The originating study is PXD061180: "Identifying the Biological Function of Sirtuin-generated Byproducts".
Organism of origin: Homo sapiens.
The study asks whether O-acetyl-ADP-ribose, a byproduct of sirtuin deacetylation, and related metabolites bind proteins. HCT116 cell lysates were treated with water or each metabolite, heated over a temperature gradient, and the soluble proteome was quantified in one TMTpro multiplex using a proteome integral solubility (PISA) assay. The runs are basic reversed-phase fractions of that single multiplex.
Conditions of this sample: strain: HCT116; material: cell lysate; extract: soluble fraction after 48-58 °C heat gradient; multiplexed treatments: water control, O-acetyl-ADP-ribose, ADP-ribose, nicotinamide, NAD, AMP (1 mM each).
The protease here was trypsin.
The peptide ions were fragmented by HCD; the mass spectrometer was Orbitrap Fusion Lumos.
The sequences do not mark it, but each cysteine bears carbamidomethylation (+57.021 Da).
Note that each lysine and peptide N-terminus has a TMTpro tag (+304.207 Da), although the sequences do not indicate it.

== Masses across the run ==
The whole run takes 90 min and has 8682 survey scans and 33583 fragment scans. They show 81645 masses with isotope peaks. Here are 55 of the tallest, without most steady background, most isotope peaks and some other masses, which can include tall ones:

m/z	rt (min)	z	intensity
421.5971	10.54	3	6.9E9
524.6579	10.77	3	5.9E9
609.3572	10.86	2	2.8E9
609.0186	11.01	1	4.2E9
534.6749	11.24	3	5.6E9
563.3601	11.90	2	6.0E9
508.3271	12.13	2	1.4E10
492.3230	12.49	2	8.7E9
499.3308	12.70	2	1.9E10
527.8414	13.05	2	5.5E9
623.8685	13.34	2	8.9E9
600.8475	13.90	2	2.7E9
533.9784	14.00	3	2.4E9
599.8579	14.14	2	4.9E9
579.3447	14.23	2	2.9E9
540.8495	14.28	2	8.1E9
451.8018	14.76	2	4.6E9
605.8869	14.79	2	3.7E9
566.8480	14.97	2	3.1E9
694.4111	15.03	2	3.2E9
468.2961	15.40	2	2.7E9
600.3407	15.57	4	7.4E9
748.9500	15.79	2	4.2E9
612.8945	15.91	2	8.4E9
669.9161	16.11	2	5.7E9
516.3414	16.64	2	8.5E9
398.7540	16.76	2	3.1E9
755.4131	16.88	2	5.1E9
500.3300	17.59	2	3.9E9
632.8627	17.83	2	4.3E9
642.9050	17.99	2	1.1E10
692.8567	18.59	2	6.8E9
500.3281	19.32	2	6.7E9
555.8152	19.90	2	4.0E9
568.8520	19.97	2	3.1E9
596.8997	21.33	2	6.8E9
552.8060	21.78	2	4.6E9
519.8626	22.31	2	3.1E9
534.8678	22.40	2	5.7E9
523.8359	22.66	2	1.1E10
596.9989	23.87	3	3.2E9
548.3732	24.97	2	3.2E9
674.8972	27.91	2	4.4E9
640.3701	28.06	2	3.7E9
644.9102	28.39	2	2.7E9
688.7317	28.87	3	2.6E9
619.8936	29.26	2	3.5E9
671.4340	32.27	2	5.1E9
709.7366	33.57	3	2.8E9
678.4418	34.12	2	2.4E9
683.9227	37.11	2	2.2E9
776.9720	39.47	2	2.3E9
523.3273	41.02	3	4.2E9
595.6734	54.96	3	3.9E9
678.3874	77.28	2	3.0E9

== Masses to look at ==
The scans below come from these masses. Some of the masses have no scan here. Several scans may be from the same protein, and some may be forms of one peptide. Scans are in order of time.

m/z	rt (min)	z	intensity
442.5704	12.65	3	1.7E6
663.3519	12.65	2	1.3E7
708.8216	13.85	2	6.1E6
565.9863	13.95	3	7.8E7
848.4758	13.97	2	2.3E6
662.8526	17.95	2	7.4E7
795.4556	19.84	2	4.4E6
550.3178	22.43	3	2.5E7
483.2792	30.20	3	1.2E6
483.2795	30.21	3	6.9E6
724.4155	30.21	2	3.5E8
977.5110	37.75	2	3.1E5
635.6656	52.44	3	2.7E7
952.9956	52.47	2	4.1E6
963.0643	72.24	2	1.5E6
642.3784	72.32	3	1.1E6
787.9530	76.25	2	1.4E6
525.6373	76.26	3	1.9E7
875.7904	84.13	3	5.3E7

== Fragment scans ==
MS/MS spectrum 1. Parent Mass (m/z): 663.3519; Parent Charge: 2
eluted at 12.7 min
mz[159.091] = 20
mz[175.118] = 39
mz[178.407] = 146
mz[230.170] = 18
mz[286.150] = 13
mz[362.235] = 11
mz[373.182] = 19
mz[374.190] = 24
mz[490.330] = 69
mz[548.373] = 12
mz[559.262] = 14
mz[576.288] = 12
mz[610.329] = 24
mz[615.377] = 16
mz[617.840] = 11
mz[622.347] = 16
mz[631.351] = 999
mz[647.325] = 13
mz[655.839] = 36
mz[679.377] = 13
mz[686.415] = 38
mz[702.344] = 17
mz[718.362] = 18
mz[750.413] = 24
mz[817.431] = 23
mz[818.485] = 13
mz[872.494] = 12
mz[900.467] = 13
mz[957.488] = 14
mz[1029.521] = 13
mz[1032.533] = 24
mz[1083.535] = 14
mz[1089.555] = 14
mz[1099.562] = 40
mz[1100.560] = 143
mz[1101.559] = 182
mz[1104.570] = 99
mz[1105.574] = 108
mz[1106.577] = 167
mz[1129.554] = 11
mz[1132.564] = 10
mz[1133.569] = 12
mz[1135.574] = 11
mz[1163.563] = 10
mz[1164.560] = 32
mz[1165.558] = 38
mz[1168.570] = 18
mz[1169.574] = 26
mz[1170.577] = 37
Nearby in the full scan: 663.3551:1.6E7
Potential peptides:
* GM[+15.9949]VAAWSQR (90%)
Peak identities: y(1) (175.118); y(4) (576.288); y(5) (647.325); y(6) (718.362); y(7) (817.431); b(1) (362.235); b(4) (679.377); b(5) (750.413); y(2)-NH3 (286.150); y(3)-NH3 (373.182); y(4)-NH3 (559.262); y(8)-CH4SO (900.467); b(4)-CH4SO (615.377); b(5)-CH4SO (686.415); b(6)-CH4SO (872.494); b(8)-H2O (1133.569); precursor-CH4SO++ (631.351); immonium W (159.091)

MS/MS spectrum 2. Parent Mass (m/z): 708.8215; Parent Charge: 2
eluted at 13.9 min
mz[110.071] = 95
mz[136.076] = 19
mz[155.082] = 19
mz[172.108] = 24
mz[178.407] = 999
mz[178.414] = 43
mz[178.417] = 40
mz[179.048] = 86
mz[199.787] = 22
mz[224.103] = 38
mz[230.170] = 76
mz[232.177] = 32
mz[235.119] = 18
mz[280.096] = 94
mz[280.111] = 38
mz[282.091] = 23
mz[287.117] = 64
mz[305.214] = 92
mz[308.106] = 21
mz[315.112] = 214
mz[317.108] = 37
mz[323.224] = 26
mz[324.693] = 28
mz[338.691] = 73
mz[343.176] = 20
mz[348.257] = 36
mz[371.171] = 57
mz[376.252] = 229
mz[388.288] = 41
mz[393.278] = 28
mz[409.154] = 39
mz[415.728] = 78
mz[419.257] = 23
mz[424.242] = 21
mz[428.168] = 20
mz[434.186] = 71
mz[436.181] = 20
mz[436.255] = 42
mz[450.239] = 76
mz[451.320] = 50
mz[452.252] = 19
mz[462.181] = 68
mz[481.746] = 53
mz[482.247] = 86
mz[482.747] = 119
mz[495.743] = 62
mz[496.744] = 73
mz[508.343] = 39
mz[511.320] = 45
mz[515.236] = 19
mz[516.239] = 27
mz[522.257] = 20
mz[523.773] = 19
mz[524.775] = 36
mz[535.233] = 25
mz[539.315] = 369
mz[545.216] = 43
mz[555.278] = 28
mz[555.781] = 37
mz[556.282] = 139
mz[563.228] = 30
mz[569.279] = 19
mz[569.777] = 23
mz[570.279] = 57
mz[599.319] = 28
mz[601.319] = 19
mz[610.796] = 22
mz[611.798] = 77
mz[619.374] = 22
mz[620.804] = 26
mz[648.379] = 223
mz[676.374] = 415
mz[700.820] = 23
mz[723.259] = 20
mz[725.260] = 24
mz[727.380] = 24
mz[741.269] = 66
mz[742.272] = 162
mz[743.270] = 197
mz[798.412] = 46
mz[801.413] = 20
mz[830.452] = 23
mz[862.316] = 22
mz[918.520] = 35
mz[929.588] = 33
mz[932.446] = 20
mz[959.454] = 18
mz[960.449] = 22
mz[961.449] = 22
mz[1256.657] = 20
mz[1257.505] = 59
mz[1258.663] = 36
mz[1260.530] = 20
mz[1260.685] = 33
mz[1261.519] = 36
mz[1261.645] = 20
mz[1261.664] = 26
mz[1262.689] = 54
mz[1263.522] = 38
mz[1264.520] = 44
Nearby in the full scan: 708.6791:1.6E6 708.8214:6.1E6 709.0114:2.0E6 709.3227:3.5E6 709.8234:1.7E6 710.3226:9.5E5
Potential peptides:
* AYHPGCFTC (99%)
Peak identities: y(1) (179.048); y(2) (280.096); y(6) (741.269); b(1) (376.252); b(2) (539.315); b(3) (676.374); b(5) (830.452); b(5)++ (415.728); b(6)++ (495.743); b(7)++ (569.279); y(3)-H2O (409.154); y(6)-H2O (723.259); b(8)-H2O++ (610.796); a(1) (348.257); a(2) (511.320); a(3) (648.379); internal PGC (315.112); internal PGCF (462.181); internal PGCFT (563.228); immonium H (110.071); immonium Y (136.076); cleaved tag (305.214); b(7)++ isotope (569.777)

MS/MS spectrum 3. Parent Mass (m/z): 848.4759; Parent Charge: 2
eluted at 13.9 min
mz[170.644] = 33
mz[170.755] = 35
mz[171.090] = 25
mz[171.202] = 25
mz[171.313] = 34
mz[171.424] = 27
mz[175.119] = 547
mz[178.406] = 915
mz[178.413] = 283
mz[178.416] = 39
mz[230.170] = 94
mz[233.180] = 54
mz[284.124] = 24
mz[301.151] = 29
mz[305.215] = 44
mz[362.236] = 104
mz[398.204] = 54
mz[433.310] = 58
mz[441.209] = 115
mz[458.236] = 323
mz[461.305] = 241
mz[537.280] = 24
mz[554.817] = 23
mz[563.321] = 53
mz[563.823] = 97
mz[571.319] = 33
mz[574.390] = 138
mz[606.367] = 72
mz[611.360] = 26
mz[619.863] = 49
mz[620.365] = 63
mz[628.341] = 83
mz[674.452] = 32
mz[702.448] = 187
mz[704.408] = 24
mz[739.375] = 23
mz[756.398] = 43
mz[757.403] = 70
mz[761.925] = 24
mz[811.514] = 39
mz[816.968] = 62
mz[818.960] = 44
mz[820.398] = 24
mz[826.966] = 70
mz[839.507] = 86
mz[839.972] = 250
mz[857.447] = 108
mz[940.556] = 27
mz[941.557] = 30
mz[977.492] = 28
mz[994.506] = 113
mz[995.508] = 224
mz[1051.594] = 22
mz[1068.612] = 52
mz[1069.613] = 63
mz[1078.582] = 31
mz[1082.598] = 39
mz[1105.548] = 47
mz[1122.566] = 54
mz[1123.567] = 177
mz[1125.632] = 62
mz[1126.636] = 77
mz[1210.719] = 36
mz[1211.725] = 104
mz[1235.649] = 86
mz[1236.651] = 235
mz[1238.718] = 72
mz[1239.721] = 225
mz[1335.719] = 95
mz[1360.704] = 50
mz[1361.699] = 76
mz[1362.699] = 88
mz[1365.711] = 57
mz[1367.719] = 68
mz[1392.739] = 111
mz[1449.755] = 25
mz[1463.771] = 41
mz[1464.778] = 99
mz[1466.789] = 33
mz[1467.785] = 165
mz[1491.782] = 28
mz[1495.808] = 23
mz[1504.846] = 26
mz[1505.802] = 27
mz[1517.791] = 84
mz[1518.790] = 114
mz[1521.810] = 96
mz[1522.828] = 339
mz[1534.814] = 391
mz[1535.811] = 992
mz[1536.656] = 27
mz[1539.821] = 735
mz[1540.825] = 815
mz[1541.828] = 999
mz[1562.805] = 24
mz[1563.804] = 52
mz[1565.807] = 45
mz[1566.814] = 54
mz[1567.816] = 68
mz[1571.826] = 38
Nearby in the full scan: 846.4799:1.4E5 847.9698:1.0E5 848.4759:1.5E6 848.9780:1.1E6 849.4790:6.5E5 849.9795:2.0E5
Potential peptides:
* GVLQHTQGLPADR (99%)
Peak identities: y(1) (175.119); y(4) (458.236); y(5) (571.319); y(6) (628.341); y(7) (756.398); y(8) (857.447); y(9) (994.506); y(10) (1122.566); y(11) (1235.649); b(1) (362.236); b(2) (461.305); b(3) (574.390); b(4) (702.448); b(5) (839.507); b(6) (940.556); b(7) (1068.612); b(8) (1125.632); b(8)++ (563.321); b(9) (1238.718); b(9)++ (619.863); y(4)-NH3 (441.209); y(7)-NH3 (739.375); y(10)-NH3 (1105.548); b(7)-NH3 (1051.594); a(2) (433.310); a(4) (674.452); a(5) (811.514); a(9) (1210.719); internal PAD (284.124); cleaved tag (305.215); b(9)++ isotope (620.365); b(6) isotope (941.557); b(7) isotope (1069.613); b(8) isotope (1126.636)

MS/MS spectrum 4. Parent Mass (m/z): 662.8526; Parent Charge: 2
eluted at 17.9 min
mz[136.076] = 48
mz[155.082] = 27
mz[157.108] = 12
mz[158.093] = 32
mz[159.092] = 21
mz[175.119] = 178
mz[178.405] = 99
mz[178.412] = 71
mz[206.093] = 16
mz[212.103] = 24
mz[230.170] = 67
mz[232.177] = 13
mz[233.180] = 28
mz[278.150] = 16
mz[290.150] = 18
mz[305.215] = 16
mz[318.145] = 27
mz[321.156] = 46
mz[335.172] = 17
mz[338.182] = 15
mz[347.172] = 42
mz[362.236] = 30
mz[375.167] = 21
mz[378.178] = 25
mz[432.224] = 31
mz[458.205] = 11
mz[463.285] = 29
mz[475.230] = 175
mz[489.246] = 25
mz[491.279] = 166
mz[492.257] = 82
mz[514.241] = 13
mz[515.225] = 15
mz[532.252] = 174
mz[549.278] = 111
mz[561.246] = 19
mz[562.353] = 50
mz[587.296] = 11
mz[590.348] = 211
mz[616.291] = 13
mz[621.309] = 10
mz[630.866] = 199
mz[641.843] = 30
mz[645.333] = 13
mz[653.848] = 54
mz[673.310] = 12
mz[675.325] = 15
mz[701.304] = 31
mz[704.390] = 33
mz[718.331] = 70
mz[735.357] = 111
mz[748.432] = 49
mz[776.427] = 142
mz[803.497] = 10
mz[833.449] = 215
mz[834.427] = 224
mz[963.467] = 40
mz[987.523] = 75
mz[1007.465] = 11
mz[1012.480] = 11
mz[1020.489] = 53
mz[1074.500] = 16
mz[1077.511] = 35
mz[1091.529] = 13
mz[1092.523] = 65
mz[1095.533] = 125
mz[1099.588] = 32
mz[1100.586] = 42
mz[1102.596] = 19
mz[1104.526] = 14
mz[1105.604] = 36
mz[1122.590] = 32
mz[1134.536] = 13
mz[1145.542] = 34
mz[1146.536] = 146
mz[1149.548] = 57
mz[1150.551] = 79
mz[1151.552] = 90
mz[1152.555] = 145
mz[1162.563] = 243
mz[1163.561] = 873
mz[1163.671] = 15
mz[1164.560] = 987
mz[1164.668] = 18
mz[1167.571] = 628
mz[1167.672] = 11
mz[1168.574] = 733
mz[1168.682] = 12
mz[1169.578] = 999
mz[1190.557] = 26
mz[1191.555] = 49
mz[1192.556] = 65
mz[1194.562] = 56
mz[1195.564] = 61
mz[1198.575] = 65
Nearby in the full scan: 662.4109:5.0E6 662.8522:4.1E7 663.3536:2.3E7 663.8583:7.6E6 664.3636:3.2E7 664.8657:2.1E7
Potential peptides:
* GEVWGPGYR (99%)
Peak identities: y(1) (175.119); y(2) (338.182); y(4) (492.257); y(5) (549.278); y(6) (735.357); y(7) (834.427); y(8) (963.467); b(1) (362.236); b(2) (491.279); b(3) (590.348); b(4) (776.427); b(5) (833.449); b(7) (987.523); y(1)-H2O (157.108); y(1)-NH3 (158.093); y(2)-NH3 (321.156); y(3)-NH3 (378.178); y(4)-NH3 (475.230); y(5)-NH3 (532.252); y(6)-NH3 (718.331); a(2) (463.285); a(3) (562.353); a(4) (748.432); precursor-H2O++ (653.848); internal GPG (212.103); internal PGY (318.145); internal GPGY (375.167); immonium Y (136.076); immonium W (159.092); cleaved tag (305.215)

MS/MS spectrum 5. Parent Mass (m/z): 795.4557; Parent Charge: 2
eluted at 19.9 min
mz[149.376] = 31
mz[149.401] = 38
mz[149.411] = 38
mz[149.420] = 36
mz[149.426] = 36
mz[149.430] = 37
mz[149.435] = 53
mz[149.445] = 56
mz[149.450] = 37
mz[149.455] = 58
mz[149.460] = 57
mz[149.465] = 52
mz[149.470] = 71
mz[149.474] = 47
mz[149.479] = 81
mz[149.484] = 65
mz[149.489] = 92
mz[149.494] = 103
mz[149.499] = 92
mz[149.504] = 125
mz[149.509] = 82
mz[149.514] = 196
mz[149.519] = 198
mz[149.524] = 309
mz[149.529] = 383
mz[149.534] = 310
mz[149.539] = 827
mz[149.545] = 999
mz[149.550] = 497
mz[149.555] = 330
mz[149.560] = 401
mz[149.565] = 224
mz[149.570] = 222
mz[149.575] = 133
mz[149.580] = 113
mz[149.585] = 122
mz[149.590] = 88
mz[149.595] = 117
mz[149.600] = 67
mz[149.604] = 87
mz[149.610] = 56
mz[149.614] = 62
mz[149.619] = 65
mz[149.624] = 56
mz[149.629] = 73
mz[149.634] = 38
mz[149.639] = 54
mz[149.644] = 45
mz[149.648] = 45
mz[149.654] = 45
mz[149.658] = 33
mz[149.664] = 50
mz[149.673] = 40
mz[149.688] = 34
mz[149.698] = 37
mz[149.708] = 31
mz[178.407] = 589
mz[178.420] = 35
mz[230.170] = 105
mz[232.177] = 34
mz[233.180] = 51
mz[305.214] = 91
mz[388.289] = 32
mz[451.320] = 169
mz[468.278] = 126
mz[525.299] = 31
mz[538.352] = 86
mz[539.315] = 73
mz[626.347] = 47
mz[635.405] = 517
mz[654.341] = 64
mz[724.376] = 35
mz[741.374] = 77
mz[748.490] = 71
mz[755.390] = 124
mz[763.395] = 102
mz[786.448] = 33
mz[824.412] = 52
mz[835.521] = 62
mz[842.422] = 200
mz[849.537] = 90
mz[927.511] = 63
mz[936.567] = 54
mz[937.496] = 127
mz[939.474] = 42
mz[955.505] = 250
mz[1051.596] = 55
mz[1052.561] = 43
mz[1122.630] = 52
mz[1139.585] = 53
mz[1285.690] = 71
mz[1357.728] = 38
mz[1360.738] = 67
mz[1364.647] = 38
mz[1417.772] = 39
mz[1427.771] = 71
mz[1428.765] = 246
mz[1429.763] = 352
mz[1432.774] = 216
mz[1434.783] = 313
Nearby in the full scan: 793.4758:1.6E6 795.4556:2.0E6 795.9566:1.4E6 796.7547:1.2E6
Potential peptides:
* YASESLPSK (99%)
Peak identities: y(1) (451.320); y(2) (538.352); y(3) (635.405); y(4) (748.490); y(5) (835.521); y(7) (1051.596); y(8) (1122.630); b(1) (468.278); b(2) (539.315); b(3) (626.347); b(4) (755.390); b(5) (842.422); b(6) (955.505); b(7) (1052.561); b(8) (1139.585); b(5)-H2O (824.412); b(6)-H2O (937.496); a(6) (927.511); precursor-H2O++ (786.448); cleaved tag (305.214)

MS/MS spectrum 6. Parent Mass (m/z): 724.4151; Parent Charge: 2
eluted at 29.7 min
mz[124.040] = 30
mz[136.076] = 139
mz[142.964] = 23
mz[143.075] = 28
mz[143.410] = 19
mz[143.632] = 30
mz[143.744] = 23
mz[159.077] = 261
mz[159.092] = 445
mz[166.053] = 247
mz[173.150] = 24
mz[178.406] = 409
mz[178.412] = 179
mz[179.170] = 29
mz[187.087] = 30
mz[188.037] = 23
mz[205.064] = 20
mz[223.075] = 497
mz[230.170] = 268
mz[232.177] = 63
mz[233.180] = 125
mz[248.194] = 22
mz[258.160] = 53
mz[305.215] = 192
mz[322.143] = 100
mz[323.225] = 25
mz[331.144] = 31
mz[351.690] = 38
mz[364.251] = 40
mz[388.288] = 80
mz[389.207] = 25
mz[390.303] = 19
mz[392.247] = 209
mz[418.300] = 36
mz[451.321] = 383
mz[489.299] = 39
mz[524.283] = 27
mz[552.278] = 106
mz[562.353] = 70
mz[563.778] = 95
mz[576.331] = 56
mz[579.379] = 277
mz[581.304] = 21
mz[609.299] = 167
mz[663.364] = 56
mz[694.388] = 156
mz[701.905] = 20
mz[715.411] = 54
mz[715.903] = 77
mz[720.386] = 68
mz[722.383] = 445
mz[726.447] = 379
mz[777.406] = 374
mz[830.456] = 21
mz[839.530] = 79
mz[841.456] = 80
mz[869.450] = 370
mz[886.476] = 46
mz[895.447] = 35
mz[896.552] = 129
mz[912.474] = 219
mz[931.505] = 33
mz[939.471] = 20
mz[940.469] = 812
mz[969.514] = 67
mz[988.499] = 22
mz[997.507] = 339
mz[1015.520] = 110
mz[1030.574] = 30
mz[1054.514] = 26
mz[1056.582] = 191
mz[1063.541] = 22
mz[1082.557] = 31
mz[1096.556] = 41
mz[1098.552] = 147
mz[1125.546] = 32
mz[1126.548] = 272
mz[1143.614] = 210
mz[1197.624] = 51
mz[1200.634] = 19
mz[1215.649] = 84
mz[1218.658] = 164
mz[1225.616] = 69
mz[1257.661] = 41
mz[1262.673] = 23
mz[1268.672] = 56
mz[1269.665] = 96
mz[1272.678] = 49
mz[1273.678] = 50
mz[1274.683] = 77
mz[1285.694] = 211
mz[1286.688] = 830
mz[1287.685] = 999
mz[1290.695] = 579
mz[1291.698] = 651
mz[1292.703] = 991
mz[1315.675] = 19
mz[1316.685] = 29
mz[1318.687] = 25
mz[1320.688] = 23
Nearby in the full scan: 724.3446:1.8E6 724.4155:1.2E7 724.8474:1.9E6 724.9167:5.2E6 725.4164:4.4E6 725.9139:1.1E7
Potential peptides:
* SCGLFQK (99%)
Peak identities: y(1) (451.321); y(2) (579.379); y(3) (726.447); y(4) (839.530); y(5) (896.552); y(6) (1056.582); b(1) (392.247); b(2) (552.278); b(3) (609.299); b(4) (722.383); b(5) (869.450); b(6) (997.507); y(2)-NH3 (562.353); a(1) (364.251); a(2) (524.283); a(3) (581.304); a(4) (694.388); a(5) (841.456); a(6) (969.514); precursor-H2O++ (715.411); precursor-NH3++ (715.903); internal CGL (331.144); cleaved tag (305.215)

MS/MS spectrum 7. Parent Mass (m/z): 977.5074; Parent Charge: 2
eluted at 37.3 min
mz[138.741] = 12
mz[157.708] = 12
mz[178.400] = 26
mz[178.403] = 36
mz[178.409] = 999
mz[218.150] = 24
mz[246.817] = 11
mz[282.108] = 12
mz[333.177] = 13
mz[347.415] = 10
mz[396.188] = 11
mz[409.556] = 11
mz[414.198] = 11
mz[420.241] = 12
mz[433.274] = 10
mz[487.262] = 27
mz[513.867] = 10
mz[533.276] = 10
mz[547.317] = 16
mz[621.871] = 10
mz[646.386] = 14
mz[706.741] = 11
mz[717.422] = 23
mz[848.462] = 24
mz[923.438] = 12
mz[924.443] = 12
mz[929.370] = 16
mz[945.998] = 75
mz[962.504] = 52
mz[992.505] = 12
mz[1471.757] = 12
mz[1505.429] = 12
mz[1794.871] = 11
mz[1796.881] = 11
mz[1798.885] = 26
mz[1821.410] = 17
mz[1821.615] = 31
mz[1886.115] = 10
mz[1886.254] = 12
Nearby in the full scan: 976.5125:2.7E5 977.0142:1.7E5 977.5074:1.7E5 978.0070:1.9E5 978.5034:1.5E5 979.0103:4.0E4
Potential peptides: none found

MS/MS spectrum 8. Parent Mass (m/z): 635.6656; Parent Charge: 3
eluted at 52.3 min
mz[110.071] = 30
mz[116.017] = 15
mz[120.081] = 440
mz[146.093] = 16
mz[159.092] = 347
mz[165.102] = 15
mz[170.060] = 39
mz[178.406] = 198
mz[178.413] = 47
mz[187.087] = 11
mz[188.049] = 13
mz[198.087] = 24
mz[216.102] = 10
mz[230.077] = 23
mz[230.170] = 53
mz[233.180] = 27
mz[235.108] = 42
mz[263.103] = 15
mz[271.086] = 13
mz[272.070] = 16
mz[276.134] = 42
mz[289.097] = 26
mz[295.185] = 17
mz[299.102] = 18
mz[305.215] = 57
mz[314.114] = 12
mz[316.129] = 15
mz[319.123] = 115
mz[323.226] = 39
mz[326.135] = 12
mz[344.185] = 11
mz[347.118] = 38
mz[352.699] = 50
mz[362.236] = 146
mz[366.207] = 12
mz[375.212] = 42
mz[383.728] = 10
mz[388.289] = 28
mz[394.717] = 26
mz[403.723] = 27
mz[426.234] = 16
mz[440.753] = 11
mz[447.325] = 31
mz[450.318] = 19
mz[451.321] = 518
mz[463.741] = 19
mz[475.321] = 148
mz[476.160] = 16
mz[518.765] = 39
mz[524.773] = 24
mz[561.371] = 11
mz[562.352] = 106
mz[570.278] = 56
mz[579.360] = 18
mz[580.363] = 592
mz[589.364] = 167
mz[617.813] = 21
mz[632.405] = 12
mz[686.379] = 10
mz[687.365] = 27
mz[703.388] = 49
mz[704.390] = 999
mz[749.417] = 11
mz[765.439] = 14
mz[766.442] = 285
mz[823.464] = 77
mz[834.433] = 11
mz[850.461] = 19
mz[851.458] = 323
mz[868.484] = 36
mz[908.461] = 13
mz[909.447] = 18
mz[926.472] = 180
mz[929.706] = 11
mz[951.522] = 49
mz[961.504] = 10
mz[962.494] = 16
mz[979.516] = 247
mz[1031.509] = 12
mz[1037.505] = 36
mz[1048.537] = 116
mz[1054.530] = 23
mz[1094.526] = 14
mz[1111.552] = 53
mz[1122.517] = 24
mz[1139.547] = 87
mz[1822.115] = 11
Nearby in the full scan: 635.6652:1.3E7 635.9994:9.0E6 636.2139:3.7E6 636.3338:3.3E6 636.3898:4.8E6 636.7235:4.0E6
Potential peptides:
* GLNDFQCWEK (99%)
Peak identities: y(1) (451.321); y(2) (580.363); y(3) (766.442); y(3)++ (383.728); y(4) (926.472); y(4)++ (463.741); y(5) (1054.530); b(1) (362.236); b(2) (475.321); b(3) (589.364); b(4) (704.390); b(5) (851.458); b(6) (979.516); b(7) (1139.547); y(2)-H2O (562.352); y(3)-NH3 (749.417); y(3)-NH3++ (375.212); y(4)-H2O (908.461); y(4)-NH3 (909.447); y(5)-NH3 (1037.505); y(5)-H2O++ (518.765); b(4)-H2O (686.379); b(4)-NH3 (687.365); b(5)-NH3 (834.433); b(6)-H2O (961.504); b(6)-NH3 (962.494); b(7)-NH3 (1122.517); a(2) (447.325); a(3) (561.371); a(5) (823.464); a(6) (951.522); a(7) (1111.552); internal ND (230.077); internal DF-CO (235.108); internal DF (263.103); internal FQ (276.134); internal QC (289.097); internal WE (316.129); internal CW-CO (319.123); internal CW (347.118); internal CWE (476.160); immonium F (120.081); immonium W (159.092); cleaved tag (305.215)

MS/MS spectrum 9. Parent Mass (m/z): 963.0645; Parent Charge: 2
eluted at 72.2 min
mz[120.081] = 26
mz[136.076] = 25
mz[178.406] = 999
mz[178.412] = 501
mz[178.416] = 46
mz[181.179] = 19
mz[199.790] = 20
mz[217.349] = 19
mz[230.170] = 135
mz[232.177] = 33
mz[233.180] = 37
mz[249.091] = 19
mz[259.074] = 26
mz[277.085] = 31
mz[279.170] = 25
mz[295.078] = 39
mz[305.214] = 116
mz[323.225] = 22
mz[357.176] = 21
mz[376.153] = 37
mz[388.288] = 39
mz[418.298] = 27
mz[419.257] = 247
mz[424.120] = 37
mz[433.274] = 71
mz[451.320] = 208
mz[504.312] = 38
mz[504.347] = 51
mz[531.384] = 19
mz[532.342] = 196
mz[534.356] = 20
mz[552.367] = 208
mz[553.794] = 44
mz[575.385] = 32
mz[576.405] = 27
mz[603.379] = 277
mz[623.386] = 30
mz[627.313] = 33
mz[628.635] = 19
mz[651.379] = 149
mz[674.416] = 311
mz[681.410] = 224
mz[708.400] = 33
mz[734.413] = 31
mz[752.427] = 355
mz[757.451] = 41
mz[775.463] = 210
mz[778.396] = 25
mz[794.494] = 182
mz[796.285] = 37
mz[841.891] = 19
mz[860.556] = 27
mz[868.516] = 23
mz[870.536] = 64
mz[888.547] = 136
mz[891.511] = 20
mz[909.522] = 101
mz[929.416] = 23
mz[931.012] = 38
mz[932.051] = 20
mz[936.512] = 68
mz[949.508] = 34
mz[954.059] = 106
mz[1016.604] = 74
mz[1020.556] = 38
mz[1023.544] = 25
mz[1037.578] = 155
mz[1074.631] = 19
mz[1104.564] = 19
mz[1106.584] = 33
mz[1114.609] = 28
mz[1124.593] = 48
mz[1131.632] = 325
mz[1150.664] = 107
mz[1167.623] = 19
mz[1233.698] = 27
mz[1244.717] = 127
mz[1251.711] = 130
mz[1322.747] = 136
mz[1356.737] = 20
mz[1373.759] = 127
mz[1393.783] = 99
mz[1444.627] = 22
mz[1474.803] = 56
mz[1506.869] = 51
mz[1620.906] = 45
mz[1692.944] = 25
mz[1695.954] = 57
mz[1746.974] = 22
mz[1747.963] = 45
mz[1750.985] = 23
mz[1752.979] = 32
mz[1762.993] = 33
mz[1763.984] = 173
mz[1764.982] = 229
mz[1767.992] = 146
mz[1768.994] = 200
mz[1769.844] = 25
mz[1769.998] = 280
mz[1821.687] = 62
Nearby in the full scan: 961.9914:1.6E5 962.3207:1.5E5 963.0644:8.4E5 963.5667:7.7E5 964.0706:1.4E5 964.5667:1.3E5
Potential peptides:
* NLAATLQDIETK (99%)
Peak identities: y(1) (451.320); y(2) (552.367); y(3) (681.410); y(4) (794.494); y(5) (909.522); y(6) (1037.578); y(7) (1150.664); y(8) (1251.711); y(9) (1322.747); y(10) (1393.783); y(11) (1506.869); b(1) (419.257); b(2) (532.342); b(3) (603.379); b(4) (674.416); b(5) (775.463); b(6) (888.547); b(7) (1016.604); b(8) (1131.632); b(9) (1244.717); b(10) (1373.759); b(11) (1474.803); y(2)-H2O (534.356); y(5)-H2O (891.511); y(6)-NH3 (1020.556); y(8)-H2O (1233.698); b(5)-H2O (757.451); b(6)-H2O (870.536); b(8)-NH3 (1114.609); b(10)-NH3 (1356.737); a(2) (504.347); a(3) (575.385); a(6) (860.556); precursor-H2O++ (954.059); internal LQD (357.176); cleaved tag (305.214)

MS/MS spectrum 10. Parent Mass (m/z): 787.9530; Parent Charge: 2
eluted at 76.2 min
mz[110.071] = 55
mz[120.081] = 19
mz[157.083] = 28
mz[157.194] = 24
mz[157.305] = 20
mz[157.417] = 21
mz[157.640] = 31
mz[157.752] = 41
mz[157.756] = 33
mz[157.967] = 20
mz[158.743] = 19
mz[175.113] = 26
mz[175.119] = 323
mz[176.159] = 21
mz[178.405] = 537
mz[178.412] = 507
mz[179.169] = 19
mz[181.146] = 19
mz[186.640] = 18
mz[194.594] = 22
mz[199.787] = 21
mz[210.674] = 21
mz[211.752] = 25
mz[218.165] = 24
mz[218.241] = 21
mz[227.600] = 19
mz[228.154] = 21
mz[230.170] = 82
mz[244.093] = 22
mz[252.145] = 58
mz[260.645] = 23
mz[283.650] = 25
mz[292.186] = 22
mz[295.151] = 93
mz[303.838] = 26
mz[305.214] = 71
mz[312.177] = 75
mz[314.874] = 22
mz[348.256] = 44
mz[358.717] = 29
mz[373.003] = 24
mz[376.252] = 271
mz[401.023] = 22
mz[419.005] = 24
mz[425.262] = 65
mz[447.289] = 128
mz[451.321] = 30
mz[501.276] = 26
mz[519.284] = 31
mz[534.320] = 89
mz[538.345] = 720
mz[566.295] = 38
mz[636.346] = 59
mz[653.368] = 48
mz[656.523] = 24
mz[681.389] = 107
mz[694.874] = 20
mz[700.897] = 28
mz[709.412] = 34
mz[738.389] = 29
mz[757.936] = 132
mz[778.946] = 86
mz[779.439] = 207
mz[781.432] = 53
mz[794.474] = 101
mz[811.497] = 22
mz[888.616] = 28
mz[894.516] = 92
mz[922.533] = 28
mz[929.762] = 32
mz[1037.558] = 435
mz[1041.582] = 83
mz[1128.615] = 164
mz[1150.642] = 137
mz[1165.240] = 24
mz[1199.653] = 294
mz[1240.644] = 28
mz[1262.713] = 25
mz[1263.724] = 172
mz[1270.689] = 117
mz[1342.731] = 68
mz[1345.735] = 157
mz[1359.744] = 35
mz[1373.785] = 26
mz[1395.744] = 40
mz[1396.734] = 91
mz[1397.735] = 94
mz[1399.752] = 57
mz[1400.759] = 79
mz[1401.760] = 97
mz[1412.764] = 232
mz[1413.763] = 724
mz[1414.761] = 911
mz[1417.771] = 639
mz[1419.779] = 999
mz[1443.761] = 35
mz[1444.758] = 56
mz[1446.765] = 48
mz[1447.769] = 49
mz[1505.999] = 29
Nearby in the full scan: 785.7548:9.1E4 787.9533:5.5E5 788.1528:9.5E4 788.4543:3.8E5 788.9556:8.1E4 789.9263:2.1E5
Potential peptides:
* AASFLQDLIHR (99%)
Peak identities: y(1) (175.119); y(2) (312.177); y(3) (425.262); y(4) (538.345); y(5) (653.368); y(6) (781.432); y(7) (894.516); y(8) (1041.582); y(9) (1128.615); y(10) (1199.653); b(1) (376.252); b(2) (447.289); b(3) (534.320); b(4) (681.389); b(5) (794.474); b(6) (922.533); b(7) (1037.558); b(8) (1150.642); b(9) (1263.724); b(10)++ (700.897); y(2)-NH3 (295.151); y(5)-NH3 (636.346); a(1) (348.256); precursor-H2O++ (778.946); precursor-NH3++ (779.439); immonium H (110.071); immonium F (120.081); cleaved tag (305.214)

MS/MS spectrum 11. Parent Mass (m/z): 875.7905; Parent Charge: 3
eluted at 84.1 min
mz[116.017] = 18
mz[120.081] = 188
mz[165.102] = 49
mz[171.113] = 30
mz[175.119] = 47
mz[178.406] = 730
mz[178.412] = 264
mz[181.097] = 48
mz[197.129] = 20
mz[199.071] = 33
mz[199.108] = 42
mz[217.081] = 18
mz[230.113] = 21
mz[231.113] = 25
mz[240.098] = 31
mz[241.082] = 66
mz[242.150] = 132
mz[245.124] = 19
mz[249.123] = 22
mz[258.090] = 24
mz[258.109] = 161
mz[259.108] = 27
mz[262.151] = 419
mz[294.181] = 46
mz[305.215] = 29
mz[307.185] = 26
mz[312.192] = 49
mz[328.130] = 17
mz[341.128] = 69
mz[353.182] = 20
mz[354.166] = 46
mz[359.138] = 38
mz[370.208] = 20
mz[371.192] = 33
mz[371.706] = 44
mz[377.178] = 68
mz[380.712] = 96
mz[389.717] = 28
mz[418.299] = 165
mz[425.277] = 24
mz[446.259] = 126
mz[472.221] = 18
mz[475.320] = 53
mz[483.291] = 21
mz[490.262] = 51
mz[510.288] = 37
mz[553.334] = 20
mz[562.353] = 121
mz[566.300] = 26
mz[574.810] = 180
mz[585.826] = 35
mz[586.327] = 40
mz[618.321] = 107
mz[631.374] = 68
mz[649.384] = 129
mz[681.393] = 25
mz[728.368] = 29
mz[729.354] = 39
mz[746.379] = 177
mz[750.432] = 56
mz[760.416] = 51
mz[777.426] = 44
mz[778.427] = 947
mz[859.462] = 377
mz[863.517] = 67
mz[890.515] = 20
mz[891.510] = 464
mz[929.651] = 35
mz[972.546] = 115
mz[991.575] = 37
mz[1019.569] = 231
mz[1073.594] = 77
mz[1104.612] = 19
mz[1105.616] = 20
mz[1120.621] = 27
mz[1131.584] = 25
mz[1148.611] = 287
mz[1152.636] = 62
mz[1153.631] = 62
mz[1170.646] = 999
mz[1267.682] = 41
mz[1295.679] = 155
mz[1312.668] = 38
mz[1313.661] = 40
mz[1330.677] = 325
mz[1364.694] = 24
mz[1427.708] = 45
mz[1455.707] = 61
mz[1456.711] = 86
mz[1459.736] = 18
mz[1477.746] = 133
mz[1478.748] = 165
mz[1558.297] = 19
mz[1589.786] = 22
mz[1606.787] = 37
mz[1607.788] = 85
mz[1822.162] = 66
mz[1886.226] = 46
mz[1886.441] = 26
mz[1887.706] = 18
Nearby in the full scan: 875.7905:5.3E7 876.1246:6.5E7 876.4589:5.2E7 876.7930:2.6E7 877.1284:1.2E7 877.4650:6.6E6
Potential peptides:
* IGSSELQEFCPTILQQLDSR (99%)
Peak identities: y(1) (175.119); y(2) (262.151); y(3) (377.178); y(4) (490.262); y(5) (618.321); y(6) (746.379); y(7) (859.462); y(8) (972.546); y(9) (1073.594); y(10) (1170.646); y(10)++ (585.826); y(11) (1330.677); y(12) (1477.746); y(13) (1606.787); b(1) (418.299); b(2) (475.320); b(3) (562.353); b(4) (649.384); b(5) (778.427); b(6) (891.510); b(7) (1019.569); b(8) (1148.611); b(9) (1295.679); b(10) (1455.707); y(2)-NH3 (245.124); y(6)-H2O (728.368); y(6)-NH3 (729.354); y(10)-H2O (1152.636); y(11)-H2O (1312.668); y(11)-NH3 (1313.661); y(12)-H2O (1459.736); b(4)-H2O (631.374); b(5)-H2O (760.416); b(8)-NH3 (1131.584); a(5) (750.432); a(6) (863.517); a(7) (991.575); a(8) (1120.621); a(9) (1267.682); a(10) (1427.708); internal PT-CO (171.113); internal PT-H2O (181.097); internal SE-H2O (199.071); internal PT (199.108); internal SE (217.081); internal QE-CO (230.113); internal QE-H2O (240.098); internal LQ (242.150); internal CP (258.090); internal QE (258.109); internal PTI-H2O (294.181); internal PTI (312.192); internal CPT-H2O (341.128); internal ELQ-H2O (353.182); internal CPT (359.138); internal LQQ (370.208); internal ELQ (371.192); internal PTIL (425.277); internal CPTI (472.221); internal ILQQ (483.291); internal PTILQ (553.334); internal PTILQQ (681.393); immonium F (120.081); cleaved tag (305.215); y(10)++ isotope (586.327); y(10)-H2O isotope (1153.631); b(10) isotope (1456.711); y(12) isotope (1478.748)

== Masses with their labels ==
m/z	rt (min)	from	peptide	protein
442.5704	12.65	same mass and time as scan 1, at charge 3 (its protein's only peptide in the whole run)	GM[+15.9949]VAAWSQR	NQO2 (rests on one peptide)
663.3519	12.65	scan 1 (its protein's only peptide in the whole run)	GM[+15.9949]VAAWSQR	NQO2 (rests on one peptide)
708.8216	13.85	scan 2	AYHPGCFTC	TRIP6
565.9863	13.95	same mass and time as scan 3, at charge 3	GVLQHTQGLPADR	TRIP6
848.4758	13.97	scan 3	GVLQHTQGLPADR	TRIP6
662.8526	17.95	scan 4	GEVWGPGYR	TRIP6
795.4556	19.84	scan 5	YASESLPSK	SLC39A14
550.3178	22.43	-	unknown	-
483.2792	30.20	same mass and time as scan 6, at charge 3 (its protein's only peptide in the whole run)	SCGLFQK	AFP (rests on one peptide)
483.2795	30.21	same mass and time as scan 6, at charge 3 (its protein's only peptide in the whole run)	SCGLFQK	AFP (rests on one peptide)
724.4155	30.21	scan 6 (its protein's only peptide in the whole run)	SCGLFQK	AFP (rests on one peptide)
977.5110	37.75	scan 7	unknown	-
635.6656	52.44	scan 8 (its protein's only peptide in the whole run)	GLNDFQCWEK	GINS3 (rests on one peptide)
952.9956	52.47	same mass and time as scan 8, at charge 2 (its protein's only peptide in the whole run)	GLNDFQCWEK	GINS3 (rests on one peptide)
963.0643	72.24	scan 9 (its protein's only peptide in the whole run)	NLAATLQDIETK	PHLDB1 (rests on one peptide)
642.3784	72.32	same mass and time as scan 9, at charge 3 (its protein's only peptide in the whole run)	NLAATLQDIETK	PHLDB1 (rests on one peptide)
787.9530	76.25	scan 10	AASFLQDLIHR	SLC39A14
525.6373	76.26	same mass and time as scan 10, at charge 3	AASFLQDLIHR	SLC39A14
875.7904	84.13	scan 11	IGSSELQEFCPTILQQLDSR	SLC39A14

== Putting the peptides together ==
- Scans 2, 3 and 4: 3 peptides of Thyroid receptor-interacting protein 6 (TRIP6, Q15654). These scans cover residues 73-85, 206-214 and 357-365 of its 476 residues.
- Scans 5, 10 and 11: 3 peptides of Metal cation symporter ZIP14 (SLC39A14, Q15043). These scans cover residues 40-50, 109-128 and 258-266 of its 492 residues.